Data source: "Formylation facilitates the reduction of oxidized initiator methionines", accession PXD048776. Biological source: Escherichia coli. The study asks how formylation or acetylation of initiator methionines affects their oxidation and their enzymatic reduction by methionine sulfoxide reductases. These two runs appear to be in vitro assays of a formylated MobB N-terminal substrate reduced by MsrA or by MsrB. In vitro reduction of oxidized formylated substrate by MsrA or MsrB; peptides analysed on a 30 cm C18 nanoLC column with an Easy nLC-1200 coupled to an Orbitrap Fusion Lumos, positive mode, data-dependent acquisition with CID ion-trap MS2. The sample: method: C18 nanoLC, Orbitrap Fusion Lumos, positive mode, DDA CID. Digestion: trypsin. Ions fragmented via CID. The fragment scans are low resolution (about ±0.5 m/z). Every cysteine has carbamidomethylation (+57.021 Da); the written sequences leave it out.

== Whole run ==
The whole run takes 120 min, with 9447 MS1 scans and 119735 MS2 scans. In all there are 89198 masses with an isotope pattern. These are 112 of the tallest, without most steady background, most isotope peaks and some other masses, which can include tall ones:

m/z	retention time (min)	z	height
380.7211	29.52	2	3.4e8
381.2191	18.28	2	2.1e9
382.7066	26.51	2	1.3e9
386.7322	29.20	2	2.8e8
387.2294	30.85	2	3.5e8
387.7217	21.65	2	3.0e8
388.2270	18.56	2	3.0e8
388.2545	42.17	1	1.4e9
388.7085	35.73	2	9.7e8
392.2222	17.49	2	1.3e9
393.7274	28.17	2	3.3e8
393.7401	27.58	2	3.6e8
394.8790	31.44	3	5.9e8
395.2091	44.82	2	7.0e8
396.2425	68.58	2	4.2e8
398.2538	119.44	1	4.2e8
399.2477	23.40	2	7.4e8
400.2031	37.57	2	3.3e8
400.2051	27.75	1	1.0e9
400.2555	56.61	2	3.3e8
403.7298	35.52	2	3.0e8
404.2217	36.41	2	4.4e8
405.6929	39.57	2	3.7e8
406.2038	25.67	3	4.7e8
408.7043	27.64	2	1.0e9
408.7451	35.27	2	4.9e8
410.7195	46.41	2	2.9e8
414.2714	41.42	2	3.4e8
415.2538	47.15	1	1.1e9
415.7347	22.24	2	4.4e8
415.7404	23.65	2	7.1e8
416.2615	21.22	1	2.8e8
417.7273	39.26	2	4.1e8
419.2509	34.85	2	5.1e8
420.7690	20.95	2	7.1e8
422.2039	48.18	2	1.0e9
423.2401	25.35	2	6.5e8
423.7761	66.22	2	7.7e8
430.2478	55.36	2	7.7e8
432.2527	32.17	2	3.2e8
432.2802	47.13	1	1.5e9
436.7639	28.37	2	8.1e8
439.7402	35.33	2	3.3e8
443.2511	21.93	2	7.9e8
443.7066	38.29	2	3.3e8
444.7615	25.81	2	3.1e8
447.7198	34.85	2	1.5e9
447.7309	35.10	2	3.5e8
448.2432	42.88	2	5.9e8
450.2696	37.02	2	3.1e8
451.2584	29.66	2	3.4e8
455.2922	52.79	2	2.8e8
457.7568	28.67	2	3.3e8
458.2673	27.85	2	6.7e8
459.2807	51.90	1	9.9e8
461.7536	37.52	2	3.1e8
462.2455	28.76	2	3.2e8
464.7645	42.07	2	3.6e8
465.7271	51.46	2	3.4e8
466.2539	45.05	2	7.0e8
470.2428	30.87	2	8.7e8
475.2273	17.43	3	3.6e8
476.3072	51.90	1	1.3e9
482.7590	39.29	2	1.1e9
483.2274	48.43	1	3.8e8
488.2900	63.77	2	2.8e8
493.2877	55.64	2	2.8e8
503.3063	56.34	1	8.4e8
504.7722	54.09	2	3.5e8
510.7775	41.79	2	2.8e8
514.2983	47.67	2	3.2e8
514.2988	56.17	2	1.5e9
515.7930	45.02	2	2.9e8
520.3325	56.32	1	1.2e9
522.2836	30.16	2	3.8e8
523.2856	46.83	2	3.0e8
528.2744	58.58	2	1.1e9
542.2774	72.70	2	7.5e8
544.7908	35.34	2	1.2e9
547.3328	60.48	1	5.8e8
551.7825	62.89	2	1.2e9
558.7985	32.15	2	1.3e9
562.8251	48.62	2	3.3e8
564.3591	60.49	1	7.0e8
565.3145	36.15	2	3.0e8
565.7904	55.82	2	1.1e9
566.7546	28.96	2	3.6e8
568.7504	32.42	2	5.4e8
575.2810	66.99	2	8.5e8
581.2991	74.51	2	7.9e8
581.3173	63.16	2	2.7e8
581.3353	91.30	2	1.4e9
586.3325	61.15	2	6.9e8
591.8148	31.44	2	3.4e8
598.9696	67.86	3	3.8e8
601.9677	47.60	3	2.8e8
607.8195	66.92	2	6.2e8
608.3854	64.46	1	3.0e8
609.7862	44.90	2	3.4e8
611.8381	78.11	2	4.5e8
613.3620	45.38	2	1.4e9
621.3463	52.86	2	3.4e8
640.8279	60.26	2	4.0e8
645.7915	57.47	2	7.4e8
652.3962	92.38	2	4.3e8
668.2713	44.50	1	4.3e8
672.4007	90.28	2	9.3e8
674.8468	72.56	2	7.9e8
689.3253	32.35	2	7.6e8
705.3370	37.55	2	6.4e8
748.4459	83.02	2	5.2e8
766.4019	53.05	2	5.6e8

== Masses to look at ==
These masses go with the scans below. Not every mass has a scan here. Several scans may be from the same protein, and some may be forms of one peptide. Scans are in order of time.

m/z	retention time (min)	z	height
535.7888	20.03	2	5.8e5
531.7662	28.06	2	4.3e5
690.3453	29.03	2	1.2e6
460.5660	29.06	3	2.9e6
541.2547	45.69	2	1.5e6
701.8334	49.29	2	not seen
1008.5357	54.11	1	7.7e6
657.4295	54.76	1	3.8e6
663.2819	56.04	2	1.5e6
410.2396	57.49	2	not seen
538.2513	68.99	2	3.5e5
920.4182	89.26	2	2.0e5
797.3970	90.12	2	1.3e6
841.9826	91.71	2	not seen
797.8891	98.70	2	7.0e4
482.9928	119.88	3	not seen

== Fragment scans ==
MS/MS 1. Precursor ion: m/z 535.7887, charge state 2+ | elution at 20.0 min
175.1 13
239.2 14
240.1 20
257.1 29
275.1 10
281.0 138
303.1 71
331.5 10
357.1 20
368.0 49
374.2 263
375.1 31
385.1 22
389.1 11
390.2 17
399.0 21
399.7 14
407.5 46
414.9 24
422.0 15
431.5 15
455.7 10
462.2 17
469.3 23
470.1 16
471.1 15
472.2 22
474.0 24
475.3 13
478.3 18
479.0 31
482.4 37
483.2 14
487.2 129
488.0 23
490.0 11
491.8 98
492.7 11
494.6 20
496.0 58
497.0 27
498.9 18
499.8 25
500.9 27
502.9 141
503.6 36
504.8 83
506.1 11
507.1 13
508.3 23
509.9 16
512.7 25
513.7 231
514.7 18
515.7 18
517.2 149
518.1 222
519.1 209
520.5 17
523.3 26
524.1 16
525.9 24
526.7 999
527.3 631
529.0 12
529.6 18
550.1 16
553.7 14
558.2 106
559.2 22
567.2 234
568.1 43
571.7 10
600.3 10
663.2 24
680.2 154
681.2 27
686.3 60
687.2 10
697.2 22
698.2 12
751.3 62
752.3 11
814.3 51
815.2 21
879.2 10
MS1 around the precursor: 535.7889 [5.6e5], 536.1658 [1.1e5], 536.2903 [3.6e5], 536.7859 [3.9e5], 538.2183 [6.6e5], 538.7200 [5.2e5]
Putative peptide: QQQQALAQR
How sure: very strong
Assigned peaks: b2-NH3 = 240.1, b2 = 257.1, y2 = 303.1, b3-NH3 = 368.0, y3 = 374.2, y3 isotope = 375.1, b3 = 385.1, y4 = 487.2, y4 isotope = 488.0, prec-H2O 2+ = 526.7, y5 = 558.2, y5 isotope = 559.2, b5-NH3 = 567.2, b5-NH3 isotope = 568.1, b6-NH3 = 680.2, b6-NH3 isotope = 681.2, y6 = 686.3, y6 isotope = 687.2, b6 = 697.2, b6 isotope = 698.2, b7-NH3 = 751.3, b7-NH3 isotope = 752.3, y7 = 814.3, y7 isotope = 815.2

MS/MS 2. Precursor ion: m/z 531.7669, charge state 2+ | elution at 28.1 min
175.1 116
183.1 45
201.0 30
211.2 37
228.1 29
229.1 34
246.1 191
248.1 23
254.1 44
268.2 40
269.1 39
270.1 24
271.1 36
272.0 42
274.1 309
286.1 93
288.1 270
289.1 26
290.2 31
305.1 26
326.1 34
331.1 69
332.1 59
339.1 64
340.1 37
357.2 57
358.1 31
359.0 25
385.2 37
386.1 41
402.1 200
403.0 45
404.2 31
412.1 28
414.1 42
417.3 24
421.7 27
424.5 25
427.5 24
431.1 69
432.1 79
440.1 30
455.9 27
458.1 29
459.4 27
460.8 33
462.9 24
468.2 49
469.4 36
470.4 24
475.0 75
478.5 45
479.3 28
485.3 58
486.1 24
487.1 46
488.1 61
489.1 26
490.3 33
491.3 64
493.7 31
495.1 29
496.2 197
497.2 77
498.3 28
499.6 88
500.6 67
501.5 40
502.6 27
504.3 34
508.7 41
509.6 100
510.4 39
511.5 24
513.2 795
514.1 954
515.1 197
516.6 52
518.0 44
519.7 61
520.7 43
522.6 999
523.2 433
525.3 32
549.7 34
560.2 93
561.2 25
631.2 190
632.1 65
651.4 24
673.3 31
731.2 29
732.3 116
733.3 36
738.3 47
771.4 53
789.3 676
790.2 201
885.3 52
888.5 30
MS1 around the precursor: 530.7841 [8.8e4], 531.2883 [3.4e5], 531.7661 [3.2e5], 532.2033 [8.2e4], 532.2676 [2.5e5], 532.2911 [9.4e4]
Putative peptide: CLGTAEVNAK
How sure: very strong
Assigned peaks: y2-NH3 = 201.0, a2 = 246.1, b2 = 274.1, b3 = 331.1, y4 = 431.1, b4 = 432.1, prec-H2O 2+ = 522.6, y5 = 560.2, y5 isotope = 561.2, y6 = 631.2, b7 = 731.2, y7 = 732.3, y7 isotope = 733.3, y8 = 789.3, y8 isotope = 790.2

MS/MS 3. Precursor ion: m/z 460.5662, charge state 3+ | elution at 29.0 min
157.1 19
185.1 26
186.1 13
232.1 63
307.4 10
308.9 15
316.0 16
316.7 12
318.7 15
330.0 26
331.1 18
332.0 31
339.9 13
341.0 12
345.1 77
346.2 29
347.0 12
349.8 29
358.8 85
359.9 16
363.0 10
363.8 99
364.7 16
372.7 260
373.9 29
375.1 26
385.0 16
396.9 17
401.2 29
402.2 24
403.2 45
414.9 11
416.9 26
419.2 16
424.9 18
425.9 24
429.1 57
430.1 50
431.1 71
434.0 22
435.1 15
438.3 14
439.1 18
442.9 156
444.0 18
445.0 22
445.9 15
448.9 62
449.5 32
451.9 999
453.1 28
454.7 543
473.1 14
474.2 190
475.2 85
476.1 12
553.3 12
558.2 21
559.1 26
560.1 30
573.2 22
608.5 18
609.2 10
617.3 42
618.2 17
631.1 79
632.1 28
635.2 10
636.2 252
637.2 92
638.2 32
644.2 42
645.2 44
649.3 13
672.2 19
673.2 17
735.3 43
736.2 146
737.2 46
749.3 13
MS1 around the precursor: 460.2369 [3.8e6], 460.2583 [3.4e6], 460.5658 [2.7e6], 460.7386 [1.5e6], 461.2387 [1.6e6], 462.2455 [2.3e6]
Putative peptide: KDDGNTIM(+31.99)VVQK
How sure: strong
Assigned peaks: b7-H2O 2+ = 363.8, b7 2+ = 372.7, y6 2+ = 375.1, y8-NH3 2+ or y8-H2O 2+ = 474.2, b6 = 631.1, b6 isotope = 632.1, y5 = 636.2, y5 isotope = 637.2

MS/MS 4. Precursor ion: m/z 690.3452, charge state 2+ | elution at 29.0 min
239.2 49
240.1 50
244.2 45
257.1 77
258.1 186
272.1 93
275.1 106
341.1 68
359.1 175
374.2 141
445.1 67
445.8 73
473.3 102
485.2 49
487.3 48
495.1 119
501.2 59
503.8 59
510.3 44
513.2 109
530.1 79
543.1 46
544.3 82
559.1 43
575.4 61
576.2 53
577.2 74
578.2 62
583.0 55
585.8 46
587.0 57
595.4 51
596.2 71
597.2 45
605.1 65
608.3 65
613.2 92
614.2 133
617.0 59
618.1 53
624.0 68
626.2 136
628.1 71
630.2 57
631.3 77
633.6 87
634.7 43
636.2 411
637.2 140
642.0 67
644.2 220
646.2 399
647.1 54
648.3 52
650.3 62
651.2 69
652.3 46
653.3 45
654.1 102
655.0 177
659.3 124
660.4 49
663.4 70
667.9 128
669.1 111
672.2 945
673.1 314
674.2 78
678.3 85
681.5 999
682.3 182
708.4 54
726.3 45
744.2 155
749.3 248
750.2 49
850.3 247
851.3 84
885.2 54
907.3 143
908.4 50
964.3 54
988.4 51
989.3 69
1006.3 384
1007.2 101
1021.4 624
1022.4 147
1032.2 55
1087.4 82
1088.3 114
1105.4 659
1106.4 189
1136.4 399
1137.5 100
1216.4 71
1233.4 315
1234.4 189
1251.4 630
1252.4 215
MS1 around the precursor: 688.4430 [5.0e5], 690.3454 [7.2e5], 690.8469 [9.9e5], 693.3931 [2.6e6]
Putative peptide: KDDGNTIM(+31.99)VVQK
How sure: strong
Assigned peaks: y2 = 275.1, b3-H2O = 341.1, b3 = 359.1, y3 = 374.2, y4 = 473.3, b5-NH3 = 513.2, b5 = 530.1, b6-H2O = 613.2, y11 2+ = 626.2, b6 = 631.3, y5 = 636.2, y5 isotope = 637.2, prec-H2O 2+ = 681.5, b7-H2O = 726.3, b7 = 744.2, y6 = 749.3, y6 isotope = 750.2, y7 = 850.3, y7 isotope = 851.3, b8 = 907.3, b8 isotope = 908.4, y8 = 964.3, b9-H2O = 988.4, b9-NH3 = 989.3, b9 = 1006.3, b9 isotope = 1007.2, y9 = 1021.4, y9 isotope = 1022.4, b10-H2O = 1087.4, b10-NH3 = 1088.3, b10 = 1105.4, b10 isotope = 1106.4, y10 = 1136.4, y10 isotope = 1137.5, b11-NH3 = 1216.4, b11 = 1233.4, b11 isotope = 1234.4, y11 = 1251.4, y11 isotope = 1252.4

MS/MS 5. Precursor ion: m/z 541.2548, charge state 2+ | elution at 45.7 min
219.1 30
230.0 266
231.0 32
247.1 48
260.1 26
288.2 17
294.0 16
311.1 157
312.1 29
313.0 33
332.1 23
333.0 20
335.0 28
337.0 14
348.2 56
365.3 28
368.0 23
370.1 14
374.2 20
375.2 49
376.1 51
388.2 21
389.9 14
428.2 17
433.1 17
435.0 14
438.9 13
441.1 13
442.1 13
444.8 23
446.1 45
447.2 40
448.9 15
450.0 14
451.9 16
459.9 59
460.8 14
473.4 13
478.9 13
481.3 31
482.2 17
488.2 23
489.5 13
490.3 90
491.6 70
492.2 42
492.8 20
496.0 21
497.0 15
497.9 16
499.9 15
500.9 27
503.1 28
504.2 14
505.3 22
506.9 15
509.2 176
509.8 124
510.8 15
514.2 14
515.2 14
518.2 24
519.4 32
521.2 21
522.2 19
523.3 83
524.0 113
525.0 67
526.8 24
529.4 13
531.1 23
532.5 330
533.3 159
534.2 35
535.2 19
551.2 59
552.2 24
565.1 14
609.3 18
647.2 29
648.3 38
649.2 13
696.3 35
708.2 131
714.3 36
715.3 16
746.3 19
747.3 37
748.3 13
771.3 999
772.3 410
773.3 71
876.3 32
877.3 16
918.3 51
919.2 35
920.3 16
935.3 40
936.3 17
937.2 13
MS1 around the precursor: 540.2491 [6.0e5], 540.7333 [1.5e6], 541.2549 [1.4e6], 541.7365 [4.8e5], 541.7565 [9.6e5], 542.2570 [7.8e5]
Putative peptide: YM(+15.99)GYYQLK
How sure: very strong
Assigned peaks: y2 = 260.1, b2 = 311.1, b3 = 368.0, y3 = 388.2, a4 = 503.1, b4 = 531.1, prec-H2O 2+ = 532.5, y4 = 551.2, y4 isotope = 552.2, y5-H2O = 696.3, y5 = 714.3, y5 isotope = 715.3, y6 = 771.3, y6 isotope = 772.3, b7 = 935.3, b7 isotope = 936.3

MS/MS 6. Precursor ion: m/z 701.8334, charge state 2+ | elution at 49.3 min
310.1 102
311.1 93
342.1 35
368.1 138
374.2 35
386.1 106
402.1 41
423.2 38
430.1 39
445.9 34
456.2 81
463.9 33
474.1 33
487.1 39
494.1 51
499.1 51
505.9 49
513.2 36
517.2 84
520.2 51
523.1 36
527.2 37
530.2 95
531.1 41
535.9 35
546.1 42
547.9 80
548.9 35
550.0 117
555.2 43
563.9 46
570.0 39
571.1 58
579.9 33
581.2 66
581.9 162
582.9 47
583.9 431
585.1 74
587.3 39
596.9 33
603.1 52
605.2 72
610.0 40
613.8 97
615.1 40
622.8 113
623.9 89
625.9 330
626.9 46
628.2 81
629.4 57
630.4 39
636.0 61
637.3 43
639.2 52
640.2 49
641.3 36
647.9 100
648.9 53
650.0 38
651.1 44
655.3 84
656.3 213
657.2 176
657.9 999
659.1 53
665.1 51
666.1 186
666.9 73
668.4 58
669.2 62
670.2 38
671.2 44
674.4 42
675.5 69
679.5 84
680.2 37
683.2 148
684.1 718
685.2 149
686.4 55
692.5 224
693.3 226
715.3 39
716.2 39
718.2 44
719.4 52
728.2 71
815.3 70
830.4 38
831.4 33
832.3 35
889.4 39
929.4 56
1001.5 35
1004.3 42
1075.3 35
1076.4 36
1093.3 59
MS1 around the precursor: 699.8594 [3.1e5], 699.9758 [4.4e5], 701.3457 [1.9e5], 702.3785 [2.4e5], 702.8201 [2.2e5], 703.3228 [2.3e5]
Putative peptide: ASSNNNSFSAIYK
How sure: very strong
Assigned peaks: y2 = 310.1, b4-H2O = 342.1, y3 = 423.2, b5-H2O = 456.2, b5 = 474.1, y5 = 581.2, y11 2+ = 622.8

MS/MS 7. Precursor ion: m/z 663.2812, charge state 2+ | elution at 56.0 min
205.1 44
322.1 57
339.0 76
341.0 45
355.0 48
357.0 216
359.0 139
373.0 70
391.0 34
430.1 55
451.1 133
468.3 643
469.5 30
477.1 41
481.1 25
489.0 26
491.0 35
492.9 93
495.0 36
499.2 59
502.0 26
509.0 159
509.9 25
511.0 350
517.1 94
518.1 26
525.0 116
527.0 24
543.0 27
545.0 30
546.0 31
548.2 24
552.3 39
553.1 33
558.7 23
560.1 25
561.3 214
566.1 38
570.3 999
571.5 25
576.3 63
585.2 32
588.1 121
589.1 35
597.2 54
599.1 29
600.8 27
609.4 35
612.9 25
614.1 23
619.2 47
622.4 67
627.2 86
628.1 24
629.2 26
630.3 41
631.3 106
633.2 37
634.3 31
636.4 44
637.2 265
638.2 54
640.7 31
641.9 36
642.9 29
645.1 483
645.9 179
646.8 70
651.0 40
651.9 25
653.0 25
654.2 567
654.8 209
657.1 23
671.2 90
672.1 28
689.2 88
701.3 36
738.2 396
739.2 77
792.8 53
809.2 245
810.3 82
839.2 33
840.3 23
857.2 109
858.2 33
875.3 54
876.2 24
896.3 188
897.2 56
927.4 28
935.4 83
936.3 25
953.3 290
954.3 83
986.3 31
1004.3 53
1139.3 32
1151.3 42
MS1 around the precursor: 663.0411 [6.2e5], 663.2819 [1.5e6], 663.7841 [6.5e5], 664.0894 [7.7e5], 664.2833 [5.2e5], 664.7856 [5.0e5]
Putative peptide: GEWGSATWEM(+15.99)R
How sure: very strong
Assigned peaks: y2 = 322.1, b3-H2O = 355.0, b3 = 373.0, b4 = 430.1, y3 = 451.1, y8-H2O 2+ = 468.3, b5-H2O = 499.2, b5 = 517.1, b5 isotope = 518.1, y9-H2O 2+ = 561.3, y9 2+ = 570.3, b6 = 588.1, b6 isotope = 589.1, y4-H2O = 619.2, y4 = 637.2, y4 isotope = 638.2, prec-H2O 2+ = 654.2, b7-H2O = 671.2, b7-H2O isotope = 672.1, b7 = 689.2, y5 = 738.2, y5 isotope = 739.2, y6 = 809.2, y6 isotope = 810.3, b8-H2O = 857.2, b8-H2O isotope = 858.2, b8 = 875.3, b8 isotope = 876.2, y7 = 896.3, y7 isotope = 897.2, y8 = 953.3, y8 isotope = 954.3, b9-H2O = 986.3, b9 = 1004.3, y9 = 1139.3, b10 = 1151.3

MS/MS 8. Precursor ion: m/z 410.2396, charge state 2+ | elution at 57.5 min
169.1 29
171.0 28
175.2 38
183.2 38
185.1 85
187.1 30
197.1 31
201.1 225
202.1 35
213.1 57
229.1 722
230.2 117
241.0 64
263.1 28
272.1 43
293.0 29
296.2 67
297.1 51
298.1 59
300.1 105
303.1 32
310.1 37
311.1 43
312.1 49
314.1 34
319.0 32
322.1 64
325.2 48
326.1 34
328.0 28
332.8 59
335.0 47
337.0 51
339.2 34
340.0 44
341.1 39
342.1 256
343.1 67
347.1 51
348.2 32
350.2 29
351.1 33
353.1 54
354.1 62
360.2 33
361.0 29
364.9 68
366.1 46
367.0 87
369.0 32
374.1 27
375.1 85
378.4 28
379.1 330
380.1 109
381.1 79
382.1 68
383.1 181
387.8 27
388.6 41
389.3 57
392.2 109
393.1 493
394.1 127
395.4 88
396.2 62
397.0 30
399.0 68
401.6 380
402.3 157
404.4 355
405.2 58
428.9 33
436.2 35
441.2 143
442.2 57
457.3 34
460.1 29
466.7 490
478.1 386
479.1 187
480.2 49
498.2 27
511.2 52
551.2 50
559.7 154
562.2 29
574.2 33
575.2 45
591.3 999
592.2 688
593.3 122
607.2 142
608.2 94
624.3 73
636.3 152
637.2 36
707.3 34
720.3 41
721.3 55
Putative peptide: VEIVGFR
How sure: very strong
Assigned peaks: a2 = 201.1, b2 = 229.1, a3 = 314.1, y2 = 322.1, b3 = 342.1, y3 = 379.1, y3 isotope = 380.1, prec-H2O 2+ = 401.6, b4 = 441.2, b4 isotope = 442.2, y4 = 478.1, b5 = 498.2, y5 = 591.3

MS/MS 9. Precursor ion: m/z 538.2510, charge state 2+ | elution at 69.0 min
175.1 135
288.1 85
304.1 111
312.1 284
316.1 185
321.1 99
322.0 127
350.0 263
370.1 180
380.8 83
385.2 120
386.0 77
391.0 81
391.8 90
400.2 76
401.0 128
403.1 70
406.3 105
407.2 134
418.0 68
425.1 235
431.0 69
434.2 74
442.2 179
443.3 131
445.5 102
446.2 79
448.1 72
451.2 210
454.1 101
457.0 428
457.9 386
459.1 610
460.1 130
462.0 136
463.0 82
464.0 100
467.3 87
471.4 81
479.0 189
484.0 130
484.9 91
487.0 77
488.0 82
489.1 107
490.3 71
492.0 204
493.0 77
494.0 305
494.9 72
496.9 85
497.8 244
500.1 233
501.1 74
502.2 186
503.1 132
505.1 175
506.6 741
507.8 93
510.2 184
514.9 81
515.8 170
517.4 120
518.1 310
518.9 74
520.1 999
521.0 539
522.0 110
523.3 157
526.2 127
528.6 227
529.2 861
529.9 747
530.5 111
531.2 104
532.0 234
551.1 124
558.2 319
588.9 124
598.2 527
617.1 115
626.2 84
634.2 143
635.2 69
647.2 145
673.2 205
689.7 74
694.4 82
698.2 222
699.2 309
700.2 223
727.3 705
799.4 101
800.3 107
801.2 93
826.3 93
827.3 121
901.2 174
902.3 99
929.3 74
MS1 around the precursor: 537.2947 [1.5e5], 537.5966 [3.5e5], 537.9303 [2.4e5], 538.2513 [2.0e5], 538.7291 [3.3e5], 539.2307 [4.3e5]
Putative peptide: (-17.03)-QGFSDVFHR
How sure: very strong
Assigned peaks: y1 = 175.1, a3 = 288.1, y2 = 312.1, b3 = 316.1, y6 2+ = 380.8, b4 = 403.1, y3 = 459.1, y3 isotope = 460.1, b5-H2O = 500.1, b5 = 518.1, b5 isotope = 518.9, prec-H2O 2+ = 529.2, y4 = 558.2, b6 = 617.1, y5 = 673.2, b8 = 901.2, b8 isotope = 902.3

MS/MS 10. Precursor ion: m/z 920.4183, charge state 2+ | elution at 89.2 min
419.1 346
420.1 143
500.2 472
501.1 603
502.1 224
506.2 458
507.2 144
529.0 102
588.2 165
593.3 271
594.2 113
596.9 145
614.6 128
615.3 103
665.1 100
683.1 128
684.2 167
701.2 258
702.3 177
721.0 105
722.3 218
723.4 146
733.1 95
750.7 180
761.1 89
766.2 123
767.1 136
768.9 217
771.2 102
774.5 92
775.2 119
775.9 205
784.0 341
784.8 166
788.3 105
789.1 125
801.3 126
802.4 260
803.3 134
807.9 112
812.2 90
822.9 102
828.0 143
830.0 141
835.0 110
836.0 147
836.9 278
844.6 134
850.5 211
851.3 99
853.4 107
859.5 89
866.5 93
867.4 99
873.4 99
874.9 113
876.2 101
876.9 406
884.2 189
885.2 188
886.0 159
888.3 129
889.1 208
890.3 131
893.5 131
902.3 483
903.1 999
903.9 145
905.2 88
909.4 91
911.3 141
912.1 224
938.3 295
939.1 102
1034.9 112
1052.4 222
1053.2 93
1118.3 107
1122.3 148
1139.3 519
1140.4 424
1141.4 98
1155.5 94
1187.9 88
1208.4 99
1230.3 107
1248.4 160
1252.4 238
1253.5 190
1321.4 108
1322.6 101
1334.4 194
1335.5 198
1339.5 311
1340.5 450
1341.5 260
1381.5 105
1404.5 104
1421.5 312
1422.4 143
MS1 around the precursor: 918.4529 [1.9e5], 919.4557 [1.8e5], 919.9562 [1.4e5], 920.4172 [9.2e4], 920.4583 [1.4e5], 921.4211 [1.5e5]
Putative peptide: SWWQLSNSEESSPFR
How sure: very strong
Assigned peaks: y3 = 419.1, y4 = 506.2, y4 isotope = 507.2, b4 = 588.2, y5 = 593.3, y5 isotope = 594.2, b5-NH3 = 684.2, b5 = 701.2, y6 = 722.3, b6-NH3 = 771.2, y13 2+ = 784.0, b6 = 788.3, y7 = 851.3, y14 2+ = 876.9, b7 = 902.3, prec-H2O 2+ = 911.3, y8 = 938.3, y8 isotope = 939.1, y9 = 1052.4, y9 isotope = 1053.2, b9 = 1118.3, y10-NH3 = 1122.3, y10 = 1139.3, y10 isotope = 1140.4, y11 = 1252.4, y11 isotope = 1253.5, b11 = 1334.4, b11 isotope = 1335.5, b12-NH3 = 1404.5, b12 = 1421.5, b12 isotope = 1422.4

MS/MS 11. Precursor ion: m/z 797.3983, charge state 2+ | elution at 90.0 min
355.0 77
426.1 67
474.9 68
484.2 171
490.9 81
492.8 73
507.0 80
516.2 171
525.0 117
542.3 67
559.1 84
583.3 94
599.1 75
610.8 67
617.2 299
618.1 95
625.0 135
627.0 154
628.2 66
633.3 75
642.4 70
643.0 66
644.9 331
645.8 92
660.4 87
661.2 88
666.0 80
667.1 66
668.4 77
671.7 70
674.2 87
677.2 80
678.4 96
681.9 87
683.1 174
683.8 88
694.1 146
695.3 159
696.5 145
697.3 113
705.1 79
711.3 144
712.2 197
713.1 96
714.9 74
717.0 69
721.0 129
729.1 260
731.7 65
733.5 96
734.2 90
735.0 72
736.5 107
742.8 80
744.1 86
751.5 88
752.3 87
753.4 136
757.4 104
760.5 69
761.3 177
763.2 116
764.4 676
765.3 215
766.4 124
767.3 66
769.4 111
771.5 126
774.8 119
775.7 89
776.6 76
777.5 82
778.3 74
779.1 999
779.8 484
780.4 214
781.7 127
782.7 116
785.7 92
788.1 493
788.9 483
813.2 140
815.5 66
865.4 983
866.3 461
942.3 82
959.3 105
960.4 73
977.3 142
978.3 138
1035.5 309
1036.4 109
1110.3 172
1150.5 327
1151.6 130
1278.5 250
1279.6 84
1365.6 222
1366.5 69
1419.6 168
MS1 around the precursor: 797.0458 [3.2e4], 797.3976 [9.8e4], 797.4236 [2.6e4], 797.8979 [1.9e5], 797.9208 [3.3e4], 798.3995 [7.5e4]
Putative peptide: NNSQDGLTFTDLLR
How sure: very strong
Assigned peaks: b4-H2O = 426.1, y4 = 516.2, b5 = 559.1, b6-NH3 = 599.1, y5 = 617.2, y5 isotope = 618.1, b7-H2O = 711.3, b7-NH3 = 712.2, b7-NH3 isotope = 713.1, y6 = 764.4, y6 isotope = 765.3, prec-H2O 2+ = 788.1, b8-NH3 = 813.2, y7 = 865.4, y7 isotope = 866.3, b9-H2O = 959.3, b9 = 977.3, y9 = 1035.5, y9 isotope = 1036.4, y10 = 1150.5, y10 isotope = 1151.6, y11 = 1278.5, y11 isotope = 1279.6, y12 = 1365.6, y12 isotope = 1366.5, b13 = 1419.6

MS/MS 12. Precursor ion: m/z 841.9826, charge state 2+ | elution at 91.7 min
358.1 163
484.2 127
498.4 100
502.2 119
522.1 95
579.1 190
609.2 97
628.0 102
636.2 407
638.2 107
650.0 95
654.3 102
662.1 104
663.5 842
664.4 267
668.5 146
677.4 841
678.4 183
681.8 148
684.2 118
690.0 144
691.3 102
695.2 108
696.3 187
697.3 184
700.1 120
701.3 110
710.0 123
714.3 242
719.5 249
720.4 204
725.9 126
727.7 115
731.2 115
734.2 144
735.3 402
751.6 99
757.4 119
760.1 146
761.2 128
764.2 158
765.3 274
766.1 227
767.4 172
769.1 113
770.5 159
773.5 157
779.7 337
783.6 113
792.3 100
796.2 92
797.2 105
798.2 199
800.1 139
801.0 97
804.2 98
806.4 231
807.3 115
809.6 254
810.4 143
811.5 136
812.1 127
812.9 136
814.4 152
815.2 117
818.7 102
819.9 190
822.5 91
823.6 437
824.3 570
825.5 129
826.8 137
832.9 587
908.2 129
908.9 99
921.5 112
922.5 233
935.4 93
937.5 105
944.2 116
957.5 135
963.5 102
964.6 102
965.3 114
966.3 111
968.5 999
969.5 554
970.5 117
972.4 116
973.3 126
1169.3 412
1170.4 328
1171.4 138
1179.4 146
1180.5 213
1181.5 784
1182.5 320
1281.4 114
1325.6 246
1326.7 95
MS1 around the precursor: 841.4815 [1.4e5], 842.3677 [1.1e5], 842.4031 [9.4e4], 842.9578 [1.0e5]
Putative peptide: none found

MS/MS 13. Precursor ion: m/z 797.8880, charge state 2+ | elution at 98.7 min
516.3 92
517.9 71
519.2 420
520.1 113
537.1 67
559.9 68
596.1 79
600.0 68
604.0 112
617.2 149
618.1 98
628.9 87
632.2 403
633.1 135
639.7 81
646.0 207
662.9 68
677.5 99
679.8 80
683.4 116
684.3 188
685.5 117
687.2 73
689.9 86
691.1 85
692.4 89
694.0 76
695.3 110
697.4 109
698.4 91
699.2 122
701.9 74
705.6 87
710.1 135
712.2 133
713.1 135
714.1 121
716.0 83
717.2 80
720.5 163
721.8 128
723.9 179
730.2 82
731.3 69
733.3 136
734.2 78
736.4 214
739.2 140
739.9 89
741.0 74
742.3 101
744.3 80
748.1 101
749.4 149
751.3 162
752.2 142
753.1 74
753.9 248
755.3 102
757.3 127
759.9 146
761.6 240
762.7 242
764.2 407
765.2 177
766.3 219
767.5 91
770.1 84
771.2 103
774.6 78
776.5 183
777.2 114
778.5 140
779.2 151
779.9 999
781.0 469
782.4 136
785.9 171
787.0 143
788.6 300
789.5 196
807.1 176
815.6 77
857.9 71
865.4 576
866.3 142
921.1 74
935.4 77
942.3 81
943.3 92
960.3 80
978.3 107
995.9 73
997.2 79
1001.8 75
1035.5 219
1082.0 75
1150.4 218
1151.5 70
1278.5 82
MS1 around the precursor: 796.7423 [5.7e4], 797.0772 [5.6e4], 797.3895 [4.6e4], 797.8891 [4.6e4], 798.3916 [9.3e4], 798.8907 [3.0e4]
Compared with scan 11, this peptide measures about 0.98 Da heavier. Recurring here: that scan's y4, y6, y7, y9, y10 and y11.
Putative peptide: NN(+0.98)SQDGLTFTDLLR
How sure: weak
Also possible: N(+0.98)NSQDGLTFTDLLR - very weak
The site of the modification is ambiguous.
Assigned peaks (best match): y4 = 516.3, b5 = 559.9, b6-NH3 = 600.0, y5 or b6 = 617.2, b7-H2O = 712.2, b7 = 730.2, y6 = 764.2, y6 isotope = 765.2, y7 = 865.4, y7 isotope = 866.3, b9 or y8 = 978.3, y9 = 1035.5, y10 = 1150.4, y10 isotope = 1151.5, y11 = 1278.5

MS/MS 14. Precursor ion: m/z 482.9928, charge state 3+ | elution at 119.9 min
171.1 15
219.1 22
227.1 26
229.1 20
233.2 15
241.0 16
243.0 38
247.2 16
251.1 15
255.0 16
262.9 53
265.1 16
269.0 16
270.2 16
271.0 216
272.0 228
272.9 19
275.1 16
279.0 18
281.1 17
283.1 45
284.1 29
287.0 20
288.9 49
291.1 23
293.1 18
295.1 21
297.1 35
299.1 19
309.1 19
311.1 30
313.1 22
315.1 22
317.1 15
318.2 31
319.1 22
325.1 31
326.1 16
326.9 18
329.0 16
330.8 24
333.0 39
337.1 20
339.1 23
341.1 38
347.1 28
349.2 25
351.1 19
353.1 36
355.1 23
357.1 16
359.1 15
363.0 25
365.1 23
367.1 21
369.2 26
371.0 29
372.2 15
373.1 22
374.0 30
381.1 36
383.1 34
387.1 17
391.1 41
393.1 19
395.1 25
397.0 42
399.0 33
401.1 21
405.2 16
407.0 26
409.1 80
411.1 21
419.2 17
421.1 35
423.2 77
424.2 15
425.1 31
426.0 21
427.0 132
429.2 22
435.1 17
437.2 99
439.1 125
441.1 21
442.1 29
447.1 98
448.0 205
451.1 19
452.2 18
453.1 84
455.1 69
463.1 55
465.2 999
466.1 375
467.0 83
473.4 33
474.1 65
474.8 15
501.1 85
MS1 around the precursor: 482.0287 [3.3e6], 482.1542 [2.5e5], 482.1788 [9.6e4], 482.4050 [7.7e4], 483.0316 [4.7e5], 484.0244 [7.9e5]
Putative peptide: unknown

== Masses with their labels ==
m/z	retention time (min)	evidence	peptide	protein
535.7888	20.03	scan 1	QQQQALAQR	hemH
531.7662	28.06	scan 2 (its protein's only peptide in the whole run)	CLGTAEVNAK	yjiG (rests on one peptide)
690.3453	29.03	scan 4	KDDGNTIM(+31.99)VVQK	slyB
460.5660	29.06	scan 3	KDDGNTIM(+31.99)VVQK	slyB
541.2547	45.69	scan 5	YM(+15.99)GYYQLK	pldA
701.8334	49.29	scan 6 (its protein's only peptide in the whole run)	ASSNNNSFSAIYK	intS (rests on one peptide)
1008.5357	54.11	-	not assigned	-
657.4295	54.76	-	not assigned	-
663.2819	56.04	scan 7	GEWGSATWEM(+15.99)R	yicC
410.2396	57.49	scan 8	VEIVGFR	ybjD
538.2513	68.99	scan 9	(-17.03)-QGFSDVFHR	ybjD
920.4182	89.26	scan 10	SWWQLSNSEESSPFR	pldA
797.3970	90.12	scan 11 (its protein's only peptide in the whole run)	NNSQDGLTFTDLLR	punC (rests on one peptide)
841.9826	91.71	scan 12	not assigned	-
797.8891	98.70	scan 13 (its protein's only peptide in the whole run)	NN(+0.98)SQDGLTFTDLLR (site uncertain)	punC (rests on one peptide)
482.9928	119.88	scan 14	not assigned	-

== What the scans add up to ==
- Scans 5 and 10: 2 peptides of Phospholipase A1 (pldA, P0A922). These scans cover residues 116-130 and 211-218 of its 289 residues.
- Scans 8 and 9: 2 peptides of Uncharacterized protein YbjD (ybjD, P75828). These scans cover residues 6-12 and 480-488 of its 552 residues.